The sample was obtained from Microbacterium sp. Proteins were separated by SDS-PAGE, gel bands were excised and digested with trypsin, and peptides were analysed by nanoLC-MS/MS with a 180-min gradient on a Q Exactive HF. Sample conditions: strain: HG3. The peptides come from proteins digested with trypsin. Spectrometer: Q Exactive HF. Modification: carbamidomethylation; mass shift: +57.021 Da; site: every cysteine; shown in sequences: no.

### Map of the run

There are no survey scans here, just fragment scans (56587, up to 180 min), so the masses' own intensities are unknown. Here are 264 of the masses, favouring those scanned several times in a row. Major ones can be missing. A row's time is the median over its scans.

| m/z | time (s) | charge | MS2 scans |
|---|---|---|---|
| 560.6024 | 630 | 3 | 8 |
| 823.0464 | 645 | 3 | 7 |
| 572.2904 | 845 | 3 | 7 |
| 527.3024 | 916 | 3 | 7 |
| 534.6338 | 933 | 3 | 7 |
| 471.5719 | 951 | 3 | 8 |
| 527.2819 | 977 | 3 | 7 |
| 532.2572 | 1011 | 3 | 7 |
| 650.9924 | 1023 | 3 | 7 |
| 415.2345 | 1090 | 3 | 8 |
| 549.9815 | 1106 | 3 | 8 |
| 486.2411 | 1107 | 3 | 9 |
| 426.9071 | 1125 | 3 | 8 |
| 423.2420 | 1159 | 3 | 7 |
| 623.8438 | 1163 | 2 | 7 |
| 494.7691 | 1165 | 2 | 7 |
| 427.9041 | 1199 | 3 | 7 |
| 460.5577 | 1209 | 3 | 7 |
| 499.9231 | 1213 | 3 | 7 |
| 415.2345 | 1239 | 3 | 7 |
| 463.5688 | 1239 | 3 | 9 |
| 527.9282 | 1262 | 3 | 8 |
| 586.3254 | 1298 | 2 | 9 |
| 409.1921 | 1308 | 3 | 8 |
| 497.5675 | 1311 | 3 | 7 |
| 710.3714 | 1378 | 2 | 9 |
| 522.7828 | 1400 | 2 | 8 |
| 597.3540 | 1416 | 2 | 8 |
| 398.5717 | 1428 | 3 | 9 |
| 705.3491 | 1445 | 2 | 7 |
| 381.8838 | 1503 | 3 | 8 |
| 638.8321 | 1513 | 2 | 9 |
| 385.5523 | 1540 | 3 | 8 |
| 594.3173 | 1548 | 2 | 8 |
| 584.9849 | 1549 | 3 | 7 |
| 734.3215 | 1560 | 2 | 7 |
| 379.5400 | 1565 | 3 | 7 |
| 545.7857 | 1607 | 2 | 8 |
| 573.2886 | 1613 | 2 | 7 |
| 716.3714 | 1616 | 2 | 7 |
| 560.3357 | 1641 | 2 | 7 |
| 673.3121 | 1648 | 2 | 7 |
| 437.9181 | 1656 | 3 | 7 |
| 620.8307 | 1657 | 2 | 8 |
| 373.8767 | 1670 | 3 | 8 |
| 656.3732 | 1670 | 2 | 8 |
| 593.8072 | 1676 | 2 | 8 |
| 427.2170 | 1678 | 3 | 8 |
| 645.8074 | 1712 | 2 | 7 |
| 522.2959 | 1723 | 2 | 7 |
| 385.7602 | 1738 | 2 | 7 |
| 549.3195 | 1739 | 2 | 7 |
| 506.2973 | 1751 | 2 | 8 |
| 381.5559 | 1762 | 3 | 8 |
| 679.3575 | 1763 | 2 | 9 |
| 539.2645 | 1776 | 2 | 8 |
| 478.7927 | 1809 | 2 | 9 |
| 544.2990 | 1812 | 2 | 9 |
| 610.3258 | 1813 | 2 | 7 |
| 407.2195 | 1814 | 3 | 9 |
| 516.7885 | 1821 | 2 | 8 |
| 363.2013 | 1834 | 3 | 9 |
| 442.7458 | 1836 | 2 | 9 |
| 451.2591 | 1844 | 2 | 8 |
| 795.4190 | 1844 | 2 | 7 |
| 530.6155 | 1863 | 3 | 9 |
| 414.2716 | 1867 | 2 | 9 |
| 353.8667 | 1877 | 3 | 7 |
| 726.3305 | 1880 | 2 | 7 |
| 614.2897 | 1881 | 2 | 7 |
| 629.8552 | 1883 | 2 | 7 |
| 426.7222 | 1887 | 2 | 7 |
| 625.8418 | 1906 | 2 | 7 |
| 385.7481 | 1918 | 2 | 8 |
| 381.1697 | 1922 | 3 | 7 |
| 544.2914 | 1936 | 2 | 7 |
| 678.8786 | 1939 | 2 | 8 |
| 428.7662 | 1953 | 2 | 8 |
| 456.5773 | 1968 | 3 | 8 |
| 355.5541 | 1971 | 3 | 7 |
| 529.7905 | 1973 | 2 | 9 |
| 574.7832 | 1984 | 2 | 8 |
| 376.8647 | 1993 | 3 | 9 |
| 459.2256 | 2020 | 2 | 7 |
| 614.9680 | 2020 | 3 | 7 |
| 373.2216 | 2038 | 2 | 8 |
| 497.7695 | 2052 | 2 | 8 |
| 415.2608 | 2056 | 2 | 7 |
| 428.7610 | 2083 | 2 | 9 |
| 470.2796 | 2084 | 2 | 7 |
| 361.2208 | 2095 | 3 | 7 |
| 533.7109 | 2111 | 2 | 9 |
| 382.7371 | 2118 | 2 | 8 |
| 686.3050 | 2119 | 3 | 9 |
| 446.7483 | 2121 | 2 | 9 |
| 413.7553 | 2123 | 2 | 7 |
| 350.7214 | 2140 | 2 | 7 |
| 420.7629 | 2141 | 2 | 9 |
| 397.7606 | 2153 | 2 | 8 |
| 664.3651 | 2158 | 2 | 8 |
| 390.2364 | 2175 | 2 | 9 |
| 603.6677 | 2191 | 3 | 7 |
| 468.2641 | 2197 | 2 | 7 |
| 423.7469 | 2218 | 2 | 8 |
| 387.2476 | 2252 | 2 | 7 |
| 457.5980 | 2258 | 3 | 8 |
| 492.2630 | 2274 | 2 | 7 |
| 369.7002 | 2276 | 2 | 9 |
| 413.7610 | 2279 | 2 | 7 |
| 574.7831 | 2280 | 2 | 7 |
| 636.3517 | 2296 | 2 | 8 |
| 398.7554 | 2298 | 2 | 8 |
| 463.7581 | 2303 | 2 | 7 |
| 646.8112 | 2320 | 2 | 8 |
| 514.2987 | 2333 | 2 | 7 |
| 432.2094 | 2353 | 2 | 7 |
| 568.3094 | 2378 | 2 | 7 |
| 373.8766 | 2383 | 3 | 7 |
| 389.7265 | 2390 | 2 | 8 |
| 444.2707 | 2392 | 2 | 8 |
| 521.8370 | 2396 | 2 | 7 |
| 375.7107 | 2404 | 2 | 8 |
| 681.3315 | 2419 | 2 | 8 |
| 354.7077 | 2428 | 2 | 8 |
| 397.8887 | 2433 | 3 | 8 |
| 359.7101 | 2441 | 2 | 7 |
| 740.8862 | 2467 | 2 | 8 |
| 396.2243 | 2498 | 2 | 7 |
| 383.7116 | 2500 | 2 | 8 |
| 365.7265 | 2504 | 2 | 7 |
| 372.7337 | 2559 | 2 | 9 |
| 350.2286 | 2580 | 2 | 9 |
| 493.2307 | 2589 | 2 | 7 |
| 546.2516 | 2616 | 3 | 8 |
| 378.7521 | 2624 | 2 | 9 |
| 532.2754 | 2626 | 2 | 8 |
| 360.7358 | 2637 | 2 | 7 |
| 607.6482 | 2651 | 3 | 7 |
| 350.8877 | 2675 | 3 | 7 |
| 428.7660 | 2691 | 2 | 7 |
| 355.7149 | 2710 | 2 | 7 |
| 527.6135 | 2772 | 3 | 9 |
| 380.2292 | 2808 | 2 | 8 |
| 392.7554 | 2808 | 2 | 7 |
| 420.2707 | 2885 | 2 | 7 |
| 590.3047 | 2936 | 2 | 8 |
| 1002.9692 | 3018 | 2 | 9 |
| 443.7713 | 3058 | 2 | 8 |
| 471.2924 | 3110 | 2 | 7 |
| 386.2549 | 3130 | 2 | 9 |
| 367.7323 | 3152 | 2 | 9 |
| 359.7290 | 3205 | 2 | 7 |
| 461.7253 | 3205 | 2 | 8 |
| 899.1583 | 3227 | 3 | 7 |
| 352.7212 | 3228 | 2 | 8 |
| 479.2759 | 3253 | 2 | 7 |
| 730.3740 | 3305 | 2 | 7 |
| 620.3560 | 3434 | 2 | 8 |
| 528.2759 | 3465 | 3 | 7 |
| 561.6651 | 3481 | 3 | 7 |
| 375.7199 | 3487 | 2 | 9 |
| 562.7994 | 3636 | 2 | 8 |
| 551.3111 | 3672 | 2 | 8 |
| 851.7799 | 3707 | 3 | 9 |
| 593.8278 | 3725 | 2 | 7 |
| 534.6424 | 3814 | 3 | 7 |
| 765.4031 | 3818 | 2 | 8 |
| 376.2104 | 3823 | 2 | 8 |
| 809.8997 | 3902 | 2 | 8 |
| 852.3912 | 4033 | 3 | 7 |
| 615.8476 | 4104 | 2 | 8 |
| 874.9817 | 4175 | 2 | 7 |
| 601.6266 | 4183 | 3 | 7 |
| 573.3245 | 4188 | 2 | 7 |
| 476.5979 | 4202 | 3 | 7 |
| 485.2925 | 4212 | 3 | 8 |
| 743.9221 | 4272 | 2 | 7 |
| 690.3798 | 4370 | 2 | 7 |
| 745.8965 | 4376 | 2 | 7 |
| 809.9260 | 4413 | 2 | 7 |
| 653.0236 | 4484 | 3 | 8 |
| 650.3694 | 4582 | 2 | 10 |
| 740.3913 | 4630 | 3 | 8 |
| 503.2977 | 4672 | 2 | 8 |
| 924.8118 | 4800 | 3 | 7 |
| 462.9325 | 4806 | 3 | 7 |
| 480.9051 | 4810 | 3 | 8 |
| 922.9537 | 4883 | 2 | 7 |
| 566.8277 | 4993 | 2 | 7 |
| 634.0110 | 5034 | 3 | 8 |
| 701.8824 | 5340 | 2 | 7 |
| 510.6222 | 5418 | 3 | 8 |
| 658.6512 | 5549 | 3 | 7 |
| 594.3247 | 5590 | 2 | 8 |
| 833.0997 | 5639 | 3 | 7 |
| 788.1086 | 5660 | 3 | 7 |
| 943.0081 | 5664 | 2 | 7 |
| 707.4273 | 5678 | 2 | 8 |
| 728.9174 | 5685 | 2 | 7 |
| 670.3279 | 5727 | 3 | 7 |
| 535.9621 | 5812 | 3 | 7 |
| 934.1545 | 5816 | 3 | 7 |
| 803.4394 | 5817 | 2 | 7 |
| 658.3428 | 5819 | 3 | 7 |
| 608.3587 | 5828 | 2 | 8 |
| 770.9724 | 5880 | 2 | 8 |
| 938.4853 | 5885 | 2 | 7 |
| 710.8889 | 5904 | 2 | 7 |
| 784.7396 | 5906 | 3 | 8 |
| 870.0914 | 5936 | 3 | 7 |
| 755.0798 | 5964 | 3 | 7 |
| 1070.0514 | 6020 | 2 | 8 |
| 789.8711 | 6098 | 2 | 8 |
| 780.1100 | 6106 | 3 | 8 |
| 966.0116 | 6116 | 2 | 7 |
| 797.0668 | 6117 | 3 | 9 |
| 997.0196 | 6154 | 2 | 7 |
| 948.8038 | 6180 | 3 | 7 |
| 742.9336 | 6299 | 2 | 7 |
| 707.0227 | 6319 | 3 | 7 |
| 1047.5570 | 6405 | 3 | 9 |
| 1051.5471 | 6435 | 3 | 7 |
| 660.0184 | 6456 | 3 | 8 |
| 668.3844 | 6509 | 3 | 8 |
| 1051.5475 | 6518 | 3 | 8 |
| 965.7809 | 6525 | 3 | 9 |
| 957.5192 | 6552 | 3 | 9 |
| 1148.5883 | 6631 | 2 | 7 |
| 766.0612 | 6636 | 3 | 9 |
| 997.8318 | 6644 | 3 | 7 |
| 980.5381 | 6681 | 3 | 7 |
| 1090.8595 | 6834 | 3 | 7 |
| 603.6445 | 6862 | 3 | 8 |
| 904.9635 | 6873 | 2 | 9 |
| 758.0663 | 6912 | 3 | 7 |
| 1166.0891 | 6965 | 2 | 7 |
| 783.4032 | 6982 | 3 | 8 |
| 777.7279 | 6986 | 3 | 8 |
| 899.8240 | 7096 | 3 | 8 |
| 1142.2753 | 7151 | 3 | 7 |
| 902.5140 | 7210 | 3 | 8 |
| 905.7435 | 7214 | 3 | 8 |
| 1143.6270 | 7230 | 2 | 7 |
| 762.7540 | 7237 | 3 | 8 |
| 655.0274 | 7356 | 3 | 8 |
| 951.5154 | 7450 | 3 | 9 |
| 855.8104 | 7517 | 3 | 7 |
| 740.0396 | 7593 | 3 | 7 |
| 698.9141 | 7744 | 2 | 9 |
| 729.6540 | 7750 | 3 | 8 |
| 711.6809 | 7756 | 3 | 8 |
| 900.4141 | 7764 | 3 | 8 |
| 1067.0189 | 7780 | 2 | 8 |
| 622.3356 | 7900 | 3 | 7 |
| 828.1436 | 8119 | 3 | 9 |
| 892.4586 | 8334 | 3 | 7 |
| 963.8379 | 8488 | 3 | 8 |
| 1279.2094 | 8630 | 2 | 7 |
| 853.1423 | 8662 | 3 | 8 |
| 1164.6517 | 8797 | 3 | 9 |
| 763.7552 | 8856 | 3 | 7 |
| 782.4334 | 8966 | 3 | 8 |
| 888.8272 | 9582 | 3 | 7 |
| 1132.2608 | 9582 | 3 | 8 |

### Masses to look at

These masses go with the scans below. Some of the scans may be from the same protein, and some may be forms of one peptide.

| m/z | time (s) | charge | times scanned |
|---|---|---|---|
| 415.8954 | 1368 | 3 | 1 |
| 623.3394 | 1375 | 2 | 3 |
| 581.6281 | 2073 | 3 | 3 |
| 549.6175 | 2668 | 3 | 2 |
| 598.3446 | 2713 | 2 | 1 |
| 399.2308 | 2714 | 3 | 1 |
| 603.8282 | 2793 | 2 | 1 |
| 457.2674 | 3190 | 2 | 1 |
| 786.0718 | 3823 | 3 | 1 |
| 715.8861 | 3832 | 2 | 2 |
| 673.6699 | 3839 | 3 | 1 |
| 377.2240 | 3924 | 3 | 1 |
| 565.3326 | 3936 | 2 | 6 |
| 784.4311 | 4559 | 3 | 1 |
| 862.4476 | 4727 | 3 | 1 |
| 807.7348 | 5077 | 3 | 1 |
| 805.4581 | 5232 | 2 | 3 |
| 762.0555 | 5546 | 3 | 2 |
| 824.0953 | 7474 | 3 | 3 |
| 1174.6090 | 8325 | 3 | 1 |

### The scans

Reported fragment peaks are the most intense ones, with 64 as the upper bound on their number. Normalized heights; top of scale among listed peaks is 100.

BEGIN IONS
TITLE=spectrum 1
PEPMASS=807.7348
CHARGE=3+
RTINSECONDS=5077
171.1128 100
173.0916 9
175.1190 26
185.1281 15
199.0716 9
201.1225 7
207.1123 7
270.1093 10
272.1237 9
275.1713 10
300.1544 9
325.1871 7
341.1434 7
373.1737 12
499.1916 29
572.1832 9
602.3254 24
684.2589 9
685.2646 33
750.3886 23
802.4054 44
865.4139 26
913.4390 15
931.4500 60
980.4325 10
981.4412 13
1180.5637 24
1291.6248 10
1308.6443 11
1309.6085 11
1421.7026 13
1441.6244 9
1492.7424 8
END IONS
Candidate: AVESAGLTAEAIQTVDDFGRDGAK 0.90
Assigned peaks:
| m/z | ion |
|---|---|
| 171.1128 | b2 |
| 201.1225 | y2-17 |
| 272.1237 | internal-AEA |
| 275.1713 | y3 |
| 300.1544 | b3 |
| 373.1737 | y4-17 |
| 750.3886 | y7 |
| 865.4139 | y8 |
| 980.4325 | y9 |
| 1180.5637 | y11 |
| 1421.7026 | y13 |
| 1492.7424 | y14 |

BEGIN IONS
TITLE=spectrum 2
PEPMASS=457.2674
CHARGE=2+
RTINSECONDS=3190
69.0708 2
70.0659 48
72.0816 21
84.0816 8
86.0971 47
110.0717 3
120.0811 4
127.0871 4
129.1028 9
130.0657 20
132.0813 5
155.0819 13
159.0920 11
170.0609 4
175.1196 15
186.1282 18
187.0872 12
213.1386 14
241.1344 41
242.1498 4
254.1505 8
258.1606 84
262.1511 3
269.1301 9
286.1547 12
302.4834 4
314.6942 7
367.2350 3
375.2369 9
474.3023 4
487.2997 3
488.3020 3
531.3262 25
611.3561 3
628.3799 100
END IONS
Candidate: WVPGVLSR 0.99
From: Fumarylacetoacetate hydrolase family protein (NMQ05_05650, A0ACD4B9J6, Microbacterium maritypicum)
Assigned peaks:
| m/z | ion |
|---|---|
| 70.0659 | P immonium |
| 72.0816 | V immonium |
| 86.0971 | L/I immonium |
| 127.0871 | internal-PG-28 |
| 155.0819 | internal-PG |
| 159.0920 | W immonium |
| 175.1196 | y1 |
| 254.1505 | internal-VPG |
| 258.1606 | a2 |
| 262.1511 | y2 |
| 286.1547 | b2 |
| 314.6942 | y6^2 |
| 367.2350 | internal-PGVL |
| 375.2369 | y3 |
| 474.3023 | y4 |
| 531.3262 | y5 |
| 611.3561 | y6-17 |
| 628.3799 | y6 |

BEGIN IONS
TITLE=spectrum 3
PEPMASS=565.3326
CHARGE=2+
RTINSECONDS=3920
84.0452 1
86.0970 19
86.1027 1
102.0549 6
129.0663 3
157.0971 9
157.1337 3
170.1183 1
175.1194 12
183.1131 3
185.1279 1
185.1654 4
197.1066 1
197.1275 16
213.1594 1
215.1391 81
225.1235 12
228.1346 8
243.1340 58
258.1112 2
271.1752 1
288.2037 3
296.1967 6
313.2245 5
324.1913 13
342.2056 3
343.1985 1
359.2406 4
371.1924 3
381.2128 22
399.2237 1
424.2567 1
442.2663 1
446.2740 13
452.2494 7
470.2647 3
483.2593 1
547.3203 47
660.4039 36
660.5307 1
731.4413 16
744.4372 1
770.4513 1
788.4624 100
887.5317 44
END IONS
Candidate: ELVGAITSAIR 0.99
Assigned peaks:
| m/z | ion |
|---|---|
| 84.0452 | E-18 immonium |
| 86.0970 | L/I immonium |
| 102.0549 | a1 |
| 129.0663 | internal-GA |
| 157.0971 | internal-VG |
| 157.1337 | internal-AI-28 |
| 175.1194 | y1 |
| 185.1279 | internal-AI |
| 185.1654 | internal-LV-28 |
| 213.1594 | internal-LV |
| 215.1391 | a2 |
| 225.1235 | b2-18 |
| 228.1346 | internal-VGA |
| 243.1340 | b2 |
| 271.1752 | y2-17 |
| 288.2037 | y2 |
| 324.1913 | b3-18 |
| 342.2056 | b3 |
| 343.1985 | internal-GAIT |
| 359.2406 | y3 |
| 381.2128 | b4-18 |
| 399.2237 | b4 |
| 442.2663 | a5 |
| 446.2740 | y4 |
| 452.2494 | b5-18 |
| 470.2647 | b5 |
| 547.3203 | y5 |
| 660.4039 | y6 |
| 731.4413 | y7 |
| 770.4513 | y8-18 |
| 788.4624 | y8 |
| 887.5317 | y9 |

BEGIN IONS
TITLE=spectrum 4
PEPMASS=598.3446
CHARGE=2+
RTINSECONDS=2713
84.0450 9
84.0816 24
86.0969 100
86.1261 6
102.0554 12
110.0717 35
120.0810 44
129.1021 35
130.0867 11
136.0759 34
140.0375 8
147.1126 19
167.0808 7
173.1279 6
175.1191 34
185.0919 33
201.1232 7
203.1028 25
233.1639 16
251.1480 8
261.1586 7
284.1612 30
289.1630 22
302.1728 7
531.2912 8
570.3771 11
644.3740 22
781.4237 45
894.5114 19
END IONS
Candidate: TTVLHLIENR 0.99
Assigned peaks:
| m/z | ion |
|---|---|
| 84.0450 | E-18 immonium |
| 86.0969 | L/I immonium |
| 102.0554 | E immonium |
| 110.0717 | H immonium |
| 173.1279 | internal-TV-28 |
| 175.1191 | y1 |
| 185.0919 | b2-18 |
| 201.1232 | internal-TV |
| 203.1028 | b2 |
| 284.1612 | b3-18 |
| 289.1630 | y2 |
| 302.1728 | b3 |
| 531.2912 | y4 |
| 644.3740 | y5 |
| 781.4237 | y6 |
| 894.5114 | y7 |

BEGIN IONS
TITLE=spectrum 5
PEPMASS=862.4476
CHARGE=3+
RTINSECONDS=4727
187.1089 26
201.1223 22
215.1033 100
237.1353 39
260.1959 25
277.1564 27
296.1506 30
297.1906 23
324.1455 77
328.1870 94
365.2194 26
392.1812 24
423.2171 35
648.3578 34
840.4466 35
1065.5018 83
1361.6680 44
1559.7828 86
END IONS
Candidate: VDLYLVHWPTPAKDDYVHAFAK 0.90
From: 2,5-diketo-D-gluconic acid reductase (MLI01_06650, A0A4Y4B5M7, Microbacterium maritypicum)
Assigned peaks:
| m/z | ion |
|---|---|
| 187.1089 | a2 |
| 201.1223 | y2-17 |
| 215.1033 | b2 |
| 237.1353 | internal-VH |
| 277.1564 | internal-LY |
| 296.1506 | internal-HW-28 |
| 297.1906 | internal-PAK |
| 324.1455 | internal-HW |
| 328.1870 | b3 |
| 365.2194 | y3 |
| 392.1812 | internal-DLY |
| 423.2171 | internal-VHW |
| 1065.5018 | y9 |
| 1361.6680 | y12 |
| 1559.7828 | y14 |

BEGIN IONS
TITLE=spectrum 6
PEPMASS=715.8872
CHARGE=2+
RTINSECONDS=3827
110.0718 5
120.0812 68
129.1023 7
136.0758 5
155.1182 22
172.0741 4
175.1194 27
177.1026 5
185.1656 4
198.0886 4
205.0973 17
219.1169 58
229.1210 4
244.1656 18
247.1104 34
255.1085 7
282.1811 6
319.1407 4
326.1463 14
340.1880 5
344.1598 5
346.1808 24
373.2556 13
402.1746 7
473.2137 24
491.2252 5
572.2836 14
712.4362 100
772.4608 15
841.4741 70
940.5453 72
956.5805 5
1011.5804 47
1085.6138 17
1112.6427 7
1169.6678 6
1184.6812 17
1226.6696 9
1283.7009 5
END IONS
Candidate: FGGGTAVEPLEVVR 0.99
From: Response regulator (PWF71_04550, A0AAJ6APU4, Microbacterium maritypicum)
Assigned peaks:
| m/z | ion |
|---|---|
| 120.0812 | F immonium |
| 175.1194 | y1 |
| 177.1026 | a2 |
| 205.0973 | b2 |
| 319.1407 | b4 |
| 340.1880 | internal-EPL |
| 373.2556 | y3 |
| 402.1746 | b5-18 |
| 473.2137 | b6-18 |
| 491.2252 | b6 |
| 572.2836 | b7-18 |
| 712.4362 | y6 |
| 841.4741 | y7 |
| 940.5453 | y8 |
| 1011.5804 | y9 |
| 1112.6427 | y10 |
| 1226.6696 | y12 |
| 1283.7009 | y13 |

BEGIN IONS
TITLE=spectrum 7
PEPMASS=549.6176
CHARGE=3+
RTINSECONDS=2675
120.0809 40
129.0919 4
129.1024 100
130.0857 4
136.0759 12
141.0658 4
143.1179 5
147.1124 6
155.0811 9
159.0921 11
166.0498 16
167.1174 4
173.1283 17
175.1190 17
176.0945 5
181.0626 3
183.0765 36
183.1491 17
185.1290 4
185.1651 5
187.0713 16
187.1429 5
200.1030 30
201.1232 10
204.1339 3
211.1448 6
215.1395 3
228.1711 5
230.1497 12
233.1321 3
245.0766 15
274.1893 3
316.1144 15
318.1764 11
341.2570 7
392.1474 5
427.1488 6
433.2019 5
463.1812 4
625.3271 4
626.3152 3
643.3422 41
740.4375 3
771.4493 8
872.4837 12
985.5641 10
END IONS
Candidate: AQADEFLTKPLDNGK 0.99
From: Response regulator (PWF71_04550, A0AAJ6APU4, Microbacterium maritypicum)
Assigned peaks:
| m/z | ion |
|---|---|
| 120.0809 | F immonium |
| 129.1024 | y1-18 |
| 130.0857 | y1-17 |
| 147.1124 | y1 |
| 183.0765 | b2-17 |
| 200.1030 | b2 |
| 204.1339 | y2 |
| 316.1144 | internal-ADE |
| 318.1764 | y3 |
| 392.1474 | internal-DEF |
| 433.2019 | y4 |
| 463.1812 | internal-ADEF |
| 625.3271 | y6-18 |
| 626.3152 | y6-17 |
| 643.3422 | y6 |
| 872.4837 | y8 |
| 985.5641 | y9 |

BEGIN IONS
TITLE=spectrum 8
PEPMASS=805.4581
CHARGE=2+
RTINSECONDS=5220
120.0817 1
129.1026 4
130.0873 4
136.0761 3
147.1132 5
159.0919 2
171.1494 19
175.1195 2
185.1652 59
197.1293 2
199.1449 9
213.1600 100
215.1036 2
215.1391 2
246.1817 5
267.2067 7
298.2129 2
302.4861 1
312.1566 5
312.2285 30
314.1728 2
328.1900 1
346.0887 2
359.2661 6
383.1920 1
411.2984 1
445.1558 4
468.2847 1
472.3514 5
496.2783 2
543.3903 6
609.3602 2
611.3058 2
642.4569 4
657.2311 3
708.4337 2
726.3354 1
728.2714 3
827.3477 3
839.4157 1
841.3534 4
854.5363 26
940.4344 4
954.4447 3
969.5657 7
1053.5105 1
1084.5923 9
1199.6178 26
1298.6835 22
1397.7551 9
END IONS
Candidate: VLVVDDDPDVALLVK 0.99
From: Response regulator (PWF71_04550, A0AAJ6APU4, Microbacterium maritypicum)
Assigned peaks:
| m/z | ion |
|---|---|
| 129.1026 | y1-18 |
| 130.0873 | y1-17 |
| 147.1132 | y1 |
| 171.1494 | internal-VV-28 |
| 185.1652 | a2 |
| 199.1449 | internal-VV |
| 213.1600 | b2 |
| 215.1036 | internal-VD |
| 246.1817 | y2 |
| 298.2129 | internal-ALL |
| 312.1566 | internal-PDV |
| 312.2285 | b3 |
| 314.1728 | internal-VVD |
| 346.0887 | internal-DDD |
| 359.2661 | y3 |
| 383.1920 | internal-PDVA |
| 411.2984 | b4 |
| 445.1558 | internal-VDDD |
| 472.3514 | y4 |
| 496.2783 | internal-PDVAL |
| 543.3903 | y5 |
| 609.3602 | internal-PDVALL |
| 642.4569 | y6 |
| 854.5363 | y8 |
| 969.5657 | y9 |
| 1084.5923 | y10 |
| 1199.6178 | y11 |
| 1298.6835 | y12 |
| 1397.7551 | y13 |

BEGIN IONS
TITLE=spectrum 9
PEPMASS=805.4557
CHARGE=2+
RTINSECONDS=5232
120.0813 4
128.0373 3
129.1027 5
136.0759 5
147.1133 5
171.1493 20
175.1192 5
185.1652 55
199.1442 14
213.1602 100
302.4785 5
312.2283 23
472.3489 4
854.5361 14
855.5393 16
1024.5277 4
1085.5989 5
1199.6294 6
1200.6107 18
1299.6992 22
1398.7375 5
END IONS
Same precursor as scan 8 and at about the same time. The peaks in common include that scan's b2, b3, y1, y4, y8 and y11.
Candidate: VLVVDDDPDVALLVK 0.90
From: Response regulator (PWF71_04550, A0AAJ6APU4, Microbacterium maritypicum)
Assigned peaks:
| m/z | ion |
|---|---|
| 129.1027 | y1-18 |
| 147.1133 | y1 |
| 171.1493 | internal-VV-28 |
| 185.1652 | a2 |
| 199.1442 | internal-VV |
| 213.1602 | b2 |
| 312.2283 | b3 |
| 472.3489 | y4 |
| 854.5361 | y8 |
| 1199.6294 | y11 |

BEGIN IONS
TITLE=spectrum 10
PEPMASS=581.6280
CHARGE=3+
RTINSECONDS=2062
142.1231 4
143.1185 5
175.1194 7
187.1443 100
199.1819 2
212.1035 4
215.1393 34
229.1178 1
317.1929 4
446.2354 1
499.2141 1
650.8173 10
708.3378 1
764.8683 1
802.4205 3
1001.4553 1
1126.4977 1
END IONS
Candidate: TLIDPNATDEAREAAR 0.90
Assigned peaks:
| m/z | ion |
|---|---|
| 175.1194 | y1 |
| 187.1443 | a2 |
| 212.1035 | internal-PN |
| 215.1393 | b2 |
| 229.1178 | internal-ID |
| 317.1929 | y3 |
| 446.2354 | y4 |
| 499.2141 | internal-PNATD |
| 650.8173 | y12^2 |
| 708.3378 | y13^2 |
| 764.8683 | y14^2 |
| 802.4205 | y7 |
| 1001.4553 | y9-17 |

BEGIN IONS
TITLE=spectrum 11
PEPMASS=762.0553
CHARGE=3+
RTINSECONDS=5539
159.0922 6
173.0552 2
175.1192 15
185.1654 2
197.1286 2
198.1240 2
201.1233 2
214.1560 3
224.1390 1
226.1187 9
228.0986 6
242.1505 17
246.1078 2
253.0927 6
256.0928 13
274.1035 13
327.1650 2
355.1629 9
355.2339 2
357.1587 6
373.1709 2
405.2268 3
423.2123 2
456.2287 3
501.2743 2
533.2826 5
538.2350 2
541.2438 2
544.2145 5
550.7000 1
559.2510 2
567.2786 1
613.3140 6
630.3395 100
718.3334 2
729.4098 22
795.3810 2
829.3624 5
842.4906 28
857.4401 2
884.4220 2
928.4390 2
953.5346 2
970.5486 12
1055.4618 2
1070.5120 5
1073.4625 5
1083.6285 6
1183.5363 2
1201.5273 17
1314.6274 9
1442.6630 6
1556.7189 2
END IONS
Candidate: DGTVWVHDYQLQLVPQMVR 0.99
Assigned peaks:
| m/z | ion |
|---|---|
| 159.0922 | W immonium |
| 173.0552 | b2 |
| 175.1192 | y1 |
| 197.1286 | internal-VP |
| 198.1240 | internal-PQ-28 |
| 201.1233 | internal-TV |
| 214.1560 | internal-QL-28 |
| 226.1187 | internal-PQ |
| 242.1505 | internal-QL |
| 246.1078 | a3 |
| 253.0927 | internal-HD |
| 256.0928 | b3-18 |
| 274.1035 | b3 |
| 355.1629 | b4-18 |
| 355.2339 | internal-LQL |
| 357.1587 | internal-PQM |
| 373.1709 | b4 |
| 405.2268 | y3 |
| 423.2123 | internal-WVH |
| 456.2287 | internal-VPQM |
| 533.2826 | y4 |
| 541.2438 | b5-18 |
| 544.2145 | internal-HDYQ |
| 559.2510 | b5 |
| 613.3140 | y5-17 |
| 630.3395 | y5 |
| 729.4098 | y6 |
| 795.3810 | b7 |
| 842.4906 | y7 |
| 970.5486 | y8 |
| 1055.4618 | b9-18 |
| 1073.4625 | b9 |
| 1083.6285 | y9 |
| 1201.5273 | b10 |
| 1442.6630 | b12 |

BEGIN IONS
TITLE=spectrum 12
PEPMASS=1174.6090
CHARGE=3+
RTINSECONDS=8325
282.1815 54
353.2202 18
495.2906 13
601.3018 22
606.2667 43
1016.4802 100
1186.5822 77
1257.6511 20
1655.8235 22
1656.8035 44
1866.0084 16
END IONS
Candidate: TPTAVMPIEVGGGNSMIPIAAAALAGLPVVDGDAMGR via the M+2 peak 0.60; else other 0.40
Assigned peaks:
| m/z | ion |
|---|---|
| 282.1815 | internal-PIA |
| 353.2202 | internal-PIAA |
| 495.2906 | internal-PIAAAA |
| 601.3018 | b6 |
| 606.2667 | y6 |
| 1016.4802 | y10 |
| 1186.5822 | y12 |
| 1655.8235 | b17 |

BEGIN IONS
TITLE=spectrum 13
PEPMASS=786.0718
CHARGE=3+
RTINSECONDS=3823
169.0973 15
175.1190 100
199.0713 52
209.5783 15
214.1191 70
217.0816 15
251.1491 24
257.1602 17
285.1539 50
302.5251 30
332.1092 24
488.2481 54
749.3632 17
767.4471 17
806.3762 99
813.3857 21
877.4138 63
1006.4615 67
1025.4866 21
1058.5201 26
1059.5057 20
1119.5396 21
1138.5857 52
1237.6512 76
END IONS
Candidate: AAAAADPARTELVIEAGNFPTDR 0.99
Assigned peaks:
| m/z | ion |
|---|---|
| 169.0973 | internal-PA |
| 175.1190 | y1 |
| 199.0713 | internal-TD-18 |
| 214.1191 | b3 |
| 217.0816 | internal-TD |
| 257.1602 | a4 |
| 285.1539 | b4 |
| 488.2481 | y4 |
| 749.3632 | y6 |
| 806.3762 | y7 |
| 877.4138 | y8 |
| 1006.4615 | y9 |
| 1025.4866 | b11 |
| 1119.5396 | y10 |
| 1138.5857 | b12 |
| 1237.6512 | b13 |

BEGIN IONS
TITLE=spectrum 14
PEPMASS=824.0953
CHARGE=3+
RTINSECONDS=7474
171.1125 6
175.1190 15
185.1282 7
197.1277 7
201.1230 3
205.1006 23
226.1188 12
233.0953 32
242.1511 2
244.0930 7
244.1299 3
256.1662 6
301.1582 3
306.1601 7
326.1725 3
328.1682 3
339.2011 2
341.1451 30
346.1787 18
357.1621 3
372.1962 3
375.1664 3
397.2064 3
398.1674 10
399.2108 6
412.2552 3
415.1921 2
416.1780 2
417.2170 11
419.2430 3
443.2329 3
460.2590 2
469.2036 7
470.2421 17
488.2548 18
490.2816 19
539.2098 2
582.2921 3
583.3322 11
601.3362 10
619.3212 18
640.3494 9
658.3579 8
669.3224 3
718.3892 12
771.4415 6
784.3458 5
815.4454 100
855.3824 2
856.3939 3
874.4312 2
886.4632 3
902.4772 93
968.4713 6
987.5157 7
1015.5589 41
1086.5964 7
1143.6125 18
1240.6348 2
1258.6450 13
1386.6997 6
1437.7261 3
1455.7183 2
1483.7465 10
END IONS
Candidate: TMLAALGLDTPGADGALSPVEALMR 0.99
Assigned peaks:
| m/z | ion |
|---|---|
| 171.1125 | internal-LG |
| 175.1190 | y1 |
| 185.1282 | internal-LA |
| 197.1277 | internal-PV |
| 201.1230 | internal-LS |
| 205.1006 | a2 |
| 226.1188 | internal-PGA |
| 233.0953 | b2 |
| 242.1511 | internal-ALG |
| 244.0930 | internal-GAD |
| 256.1662 | internal-LAA |
| 301.1582 | y5-18^2 |
| 306.1601 | y2 |
| 326.1725 | internal-PVE |
| 328.1682 | b3-18 |
| 341.1451 | internal-PGAD |
| 346.1787 | b3 |
| 397.2064 | internal-PVEA |
| 398.1674 | internal-PGADG |
| 399.2108 | b4-18 |
| 417.2170 | b4 |
| 419.2430 | y3 |
| 443.2329 | y8-17^2 |
| 460.2590 | a5 |
| 469.2036 | internal-PGADGA |
| 470.2421 | b5-18 |
| 488.2548 | b5 |
| 490.2816 | y4 |
| 583.3322 | b6-18 |
| 601.3362 | b6 |
| 619.3212 | y5 |
| 640.3494 | b7-18 |
| 658.3579 | b7 |
| 718.3892 | y6 |
| 771.4415 | b8 |
| 815.4454 | y7 |
| 886.4632 | b9 |
| 902.4772 | y8 |
| 987.5157 | b10 |
| 1015.5589 | y9 |
| 1086.5964 | y10 |
| 1143.6125 | y11 |
| 1240.6348 | y12-18 |
| 1258.6450 | y12 |
| 1386.6997 | y14 |
| 1455.7183 | b16 |
| 1483.7465 | y15 |

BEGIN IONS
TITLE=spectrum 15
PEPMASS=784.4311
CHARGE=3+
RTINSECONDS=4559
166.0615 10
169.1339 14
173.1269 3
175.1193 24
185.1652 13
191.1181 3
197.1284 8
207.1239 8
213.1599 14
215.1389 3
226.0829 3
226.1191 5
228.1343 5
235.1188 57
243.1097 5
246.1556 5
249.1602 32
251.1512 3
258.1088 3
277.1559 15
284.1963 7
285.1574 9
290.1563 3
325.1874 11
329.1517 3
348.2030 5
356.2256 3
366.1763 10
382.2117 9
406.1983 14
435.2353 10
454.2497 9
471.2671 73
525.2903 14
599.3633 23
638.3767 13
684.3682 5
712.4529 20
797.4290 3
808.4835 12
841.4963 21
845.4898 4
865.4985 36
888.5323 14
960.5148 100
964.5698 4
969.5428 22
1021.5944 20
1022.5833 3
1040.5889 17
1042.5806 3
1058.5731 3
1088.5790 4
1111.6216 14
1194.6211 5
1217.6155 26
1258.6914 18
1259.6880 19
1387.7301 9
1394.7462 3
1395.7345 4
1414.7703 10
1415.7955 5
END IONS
Candidate: VLAIGAHPDDVEIGVGGLLAAHAR 0.99
From: Response regulator (PWF71_04550, A0AAJ6APU4, Microbacterium maritypicum)
Assigned peaks:
| m/z | ion |
|---|---|
| 175.1193 | y1 |
| 185.1652 | a2 |
| 213.1599 | b2 |
| 228.1343 | internal-GGL |
| 246.1556 | y2 |
| 284.1963 | b3 |
| 454.2497 | y4 |
| 525.2903 | y5 |
| 638.3767 | y6 |
| 808.4835 | y8 |
| 865.4985 | y9 |
| 964.5698 | y10 |
| 1021.5944 | y11 |
| 1088.5790 | b11 |
| 1217.6155 | b12 |
| 1387.7301 | b14 |

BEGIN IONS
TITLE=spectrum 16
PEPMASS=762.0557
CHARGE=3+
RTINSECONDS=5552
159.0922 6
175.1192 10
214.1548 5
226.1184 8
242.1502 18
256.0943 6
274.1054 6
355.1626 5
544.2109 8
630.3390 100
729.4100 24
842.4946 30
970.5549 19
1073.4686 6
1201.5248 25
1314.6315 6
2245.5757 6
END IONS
Same precursor as scan 11 and at about the same time. Recurring here: that scan's b3, b9, b10, y1, y5, y6, y7 and y8.
Candidate: DGTVWVHDYQLQLVPQMVR 0.90
Assigned peaks:
| m/z | ion |
|---|---|
| 159.0922 | W immonium |
| 175.1192 | y1 |
| 214.1548 | internal-QL-28 |
| 226.1184 | internal-PQ |
| 242.1502 | internal-QL |
| 256.0943 | b3-18 |
| 274.1054 | b3 |
| 355.1626 | b4-18 |
| 630.3390 | y5 |
| 729.4100 | y6 |
| 842.4946 | y7 |
| 970.5549 | y8 |
| 1073.4686 | b9 |
| 1201.5248 | b10 |
| 1314.6315 | b11 |

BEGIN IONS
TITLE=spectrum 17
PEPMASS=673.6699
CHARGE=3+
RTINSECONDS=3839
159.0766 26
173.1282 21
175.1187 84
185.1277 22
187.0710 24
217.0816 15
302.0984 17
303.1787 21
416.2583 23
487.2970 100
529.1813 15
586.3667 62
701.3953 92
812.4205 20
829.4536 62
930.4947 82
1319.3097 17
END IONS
Candidate: ADDTGSIAGSTLTQDVALQR 0.99
From: N-acetylglucosamine-6-phosphate deacetylase (nagA, A0AAD3ZYK9, Microbacterium maritypicum)
Assigned peaks:
| m/z | ion |
|---|---|
| 159.0766 | a2 |
| 175.1187 | y1 |
| 185.1277 | internal-IA |
| 187.0710 | b2 |
| 217.0816 | internal-DT |
| 302.0984 | b3 |
| 303.1787 | y2 |
| 416.2583 | y3 |
| 487.2970 | y4 |
| 529.1813 | b6-18 |
| 586.3667 | y5 |
| 701.3953 | y6 |
| 812.4205 | y7-17 |
| 829.4536 | y7 |
| 930.4947 | y8 |

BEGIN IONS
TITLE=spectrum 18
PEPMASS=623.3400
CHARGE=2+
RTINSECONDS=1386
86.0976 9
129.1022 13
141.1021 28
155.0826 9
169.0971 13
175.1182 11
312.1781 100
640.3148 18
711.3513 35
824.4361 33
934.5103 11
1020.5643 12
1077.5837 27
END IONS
Candidate: APGPVLAAAADHR 0.99
From: N-acetylglucosamine-6-phosphate deacetylase (nagA, A0AAD3ZYK9, Microbacterium maritypicum)
Assigned peaks:
| m/z | ion |
|---|---|
| 86.0976 | L/I immonium |
| 141.1021 | a2 |
| 155.0826 | internal-PG |
| 169.0971 | b2 |
| 175.1182 | y1 |
| 312.1781 | y2 |
| 640.3148 | y6 |
| 711.3513 | y7 |
| 824.4361 | y8 |
| 934.5103 | b11 |
| 1020.5643 | y10 |
| 1077.5837 | y11 |

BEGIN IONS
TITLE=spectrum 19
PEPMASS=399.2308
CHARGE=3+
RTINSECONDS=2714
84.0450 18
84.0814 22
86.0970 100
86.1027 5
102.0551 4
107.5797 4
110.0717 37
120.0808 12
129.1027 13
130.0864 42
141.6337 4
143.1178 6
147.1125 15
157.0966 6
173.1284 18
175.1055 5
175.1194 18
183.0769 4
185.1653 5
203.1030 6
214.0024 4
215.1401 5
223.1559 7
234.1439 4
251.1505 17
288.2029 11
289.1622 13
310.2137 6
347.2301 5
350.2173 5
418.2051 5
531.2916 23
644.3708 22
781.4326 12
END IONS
The same neutral mass as scan 4, at another charge and at about the same time. Shared peaks include that scan's b2, y1, y2, y4, y5 and y6.
Candidate: TTVLHLIENR 0.99
Assigned peaks:
| m/z | ion |
|---|---|
| 84.0450 | E-18 immonium |
| 86.0970 | L/I immonium |
| 102.0551 | E immonium |
| 110.0717 | H immonium |
| 175.1055 | a2 |
| 175.1194 | y1 |
| 203.1030 | b2 |
| 223.1559 | internal-LH-28 |
| 251.1505 | internal-LH |
| 289.1622 | y2 |
| 350.2173 | internal-VLH |
| 418.2051 | y3 |
| 531.2916 | y4 |
| 644.3708 | y5 |
| 781.4326 | y6 |

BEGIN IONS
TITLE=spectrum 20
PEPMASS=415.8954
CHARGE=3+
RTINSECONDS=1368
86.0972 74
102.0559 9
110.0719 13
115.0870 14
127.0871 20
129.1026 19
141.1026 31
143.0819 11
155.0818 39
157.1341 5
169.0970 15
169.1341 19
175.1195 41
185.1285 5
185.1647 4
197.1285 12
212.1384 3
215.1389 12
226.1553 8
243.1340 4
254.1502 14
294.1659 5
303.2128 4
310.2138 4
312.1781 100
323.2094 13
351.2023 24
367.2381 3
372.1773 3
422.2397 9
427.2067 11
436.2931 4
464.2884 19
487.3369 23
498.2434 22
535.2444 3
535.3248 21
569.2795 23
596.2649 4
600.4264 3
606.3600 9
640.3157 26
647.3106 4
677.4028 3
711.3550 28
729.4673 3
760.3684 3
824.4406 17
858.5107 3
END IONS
Same neutral mass as scan 18, at another charge and at about the same time. Recurring here: that scan's b2, y1, y2, y6, y7 and y8.
Candidate: APGPVLAAAADHR 0.99
From: N-acetylglucosamine-6-phosphate deacetylase (nagA, A0AAD3ZYK9, Microbacterium maritypicum)
Assigned peaks:
| m/z | ion |
|---|---|
| 86.0972 | L/I immonium |
| 110.0719 | H immonium |
| 115.0870 | internal-AA-28 |
| 127.0871 | internal-PG-28 |
| 141.1026 | a2 |
| 143.0819 | internal-AA |
| 155.0818 | internal-PG |
| 157.1341 | internal-LA-28 |
| 169.0970 | b2 |
| 169.1341 | internal-PV-28 |
| 175.1195 | y1 |
| 185.1285 | internal-LA |
| 197.1285 | internal-PV |
| 254.1502 | internal-GPV |
| 294.1659 | y2-18 |
| 310.2138 | internal-PVL |
| 312.1781 | y2 |
| 351.2023 | internal-PGPV |
| 422.2397 | b5 |
| 427.2067 | y3 |
| 464.2884 | internal-PGPVL |
| 498.2434 | y4 |
| 535.3248 | b6 |
| 569.2795 | y5 |
| 606.3600 | b7 |
| 640.3157 | y6 |
| 677.4028 | b8 |
| 711.3550 | y7 |
| 824.4406 | y8 |
Probably co-isolated: M(ox)KLEELALKR/3 at m/z 416.24, with y2 303.2128, y4 487.3369, b5 647.3106, y6 729.4673, y7 858.5107

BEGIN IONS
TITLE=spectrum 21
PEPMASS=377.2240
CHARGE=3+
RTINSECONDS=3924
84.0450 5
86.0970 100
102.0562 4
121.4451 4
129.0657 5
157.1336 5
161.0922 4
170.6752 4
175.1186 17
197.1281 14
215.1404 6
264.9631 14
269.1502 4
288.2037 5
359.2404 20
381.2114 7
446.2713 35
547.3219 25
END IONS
Same neutral mass as scan 3, in a different charge state and at about the same time. Shared peaks include that scan's y1, y2, y3, y4 and y5.
Candidate: ELVGAITSAIR 0.99
Assigned peaks:
| m/z | ion |
|---|---|
| 84.0450 | E-18 immonium |
| 86.0970 | L/I immonium |
| 102.0562 | a1 |
| 129.0657 | internal-GA |
| 175.1186 | y1 |
| 215.1404 | a2 |
| 288.2037 | y2 |
| 359.2404 | y3 |
| 381.2114 | b4-18 |
| 446.2713 | y4 |
| 547.3219 | y5 |

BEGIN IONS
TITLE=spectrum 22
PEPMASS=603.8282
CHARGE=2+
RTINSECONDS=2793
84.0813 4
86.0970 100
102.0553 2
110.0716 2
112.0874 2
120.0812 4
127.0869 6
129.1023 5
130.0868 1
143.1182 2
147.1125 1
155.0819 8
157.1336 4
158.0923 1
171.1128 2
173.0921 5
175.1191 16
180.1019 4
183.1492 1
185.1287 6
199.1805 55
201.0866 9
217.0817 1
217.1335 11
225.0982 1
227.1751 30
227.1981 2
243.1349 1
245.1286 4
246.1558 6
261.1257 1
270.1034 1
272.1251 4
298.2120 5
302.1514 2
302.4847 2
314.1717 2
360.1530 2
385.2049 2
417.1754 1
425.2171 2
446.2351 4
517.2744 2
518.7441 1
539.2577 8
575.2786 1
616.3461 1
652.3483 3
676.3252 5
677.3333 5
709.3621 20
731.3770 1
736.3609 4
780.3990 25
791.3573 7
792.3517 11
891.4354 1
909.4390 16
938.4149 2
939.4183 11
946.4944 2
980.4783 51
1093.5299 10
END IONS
Candidate: LLAEAGLNSYR 0.99
Assigned peaks:
| m/z | ion |
|---|---|
| 86.0970 | L/I immonium |
| 102.0553 | E immonium |
| 112.0874 | R-17 immonium |
| 143.1182 | internal-GL-28 |
| 157.1336 | internal-LA-28 |
| 158.0923 | y1-17 |
| 171.1128 | internal-GL |
| 173.0921 | internal-AE-28 |
| 175.1191 | y1 |
| 185.1287 | internal-LA |
| 199.1805 | a2 |
| 201.0866 | internal-AE |
| 227.1751 | b2 |
| 272.1251 | internal-AEA |
| 298.2120 | b3 |
| 314.1717 | internal-LAE |
| 385.2049 | internal-LAEA |
| 425.2171 | y3 |
| 539.2577 | y4 |
| 709.3621 | y6 |
| 780.3990 | y7 |
| 891.4354 | y8-18 |
| 909.4390 | y8 |
| 980.4783 | y9 |

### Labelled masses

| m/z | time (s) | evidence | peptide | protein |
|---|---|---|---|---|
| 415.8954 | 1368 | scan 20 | APGPVLAAAADHR | nagA |
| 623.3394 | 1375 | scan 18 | APGPVLAAAADHR | nagA |
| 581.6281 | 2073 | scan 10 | TLIDPNATDEAREAAR | - |
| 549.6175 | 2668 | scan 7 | AQADEFLTKPLDNGK | Response regulator (A0AAJ6APU4) |
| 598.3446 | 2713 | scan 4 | TTVLHLIENR | - |
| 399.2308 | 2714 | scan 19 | TTVLHLIENR | - |
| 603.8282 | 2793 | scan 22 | LLAEAGLNSYR | - |
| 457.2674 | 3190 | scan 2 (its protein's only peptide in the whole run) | WVPGVLSR | Fumarylacetoacetate hydrolase family protein (A0ACD4B9J6) (rests on one peptide) |
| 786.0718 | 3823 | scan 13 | AAAAADPARTELVIEAGNFPTDR | - |
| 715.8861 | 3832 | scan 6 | FGGGTAVEPLEVVR | Response regulator (A0AAJ6APU4) |
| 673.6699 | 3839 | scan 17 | ADDTGSIAGSTLTQDVALQR | nagA |
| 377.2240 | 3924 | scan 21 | ELVGAITSAIR | - |
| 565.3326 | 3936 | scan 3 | ELVGAITSAIR | - |
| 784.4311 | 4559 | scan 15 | VLAIGAHPDDVEIGVGGLLAAHAR | Response regulator (A0AAJ6APU4) |
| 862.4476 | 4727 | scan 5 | VDLYLVHWPTPAKDDYVHAFAK | 2,5-diketo-D-gluconic acid reductase (A0A4Y4B5M7) |
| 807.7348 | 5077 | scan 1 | AVESAGLTAEAIQTVDDFGRDGAK | - |
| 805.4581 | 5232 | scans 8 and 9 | VLVVDDDPDVALLVK | Response regulator (A0AAJ6APU4) |
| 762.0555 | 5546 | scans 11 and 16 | DGTVWVHDYQLQLVPQMVR | - |
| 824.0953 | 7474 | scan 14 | TMLAALGLDTPGADGALSPVEALMR | - |
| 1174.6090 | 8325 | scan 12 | TPTAVMPIEVGGGNSMIPIAAAALAGLPVVDGDAMGR via the M+2 peak (uncertain) | - |

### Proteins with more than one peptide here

- Scans 6, 7, 8, 9 and 15: 4 peptides of Response regulator (PWF71_04550, A0AAJ6APU4, Microbacterium maritypicum). These scans cover residues 8-22, 99-113, 138-161 and 318-331 of its 347 residues.
- Scans 17, 18 and 20: 2 peptides of N-acetylglucosamine-6-phosphate deacetylase (nagA, A0AAD3ZYK9, Microbacterium maritypicum). These scans cover residues 238-250 and 311-330 of its 390 residues.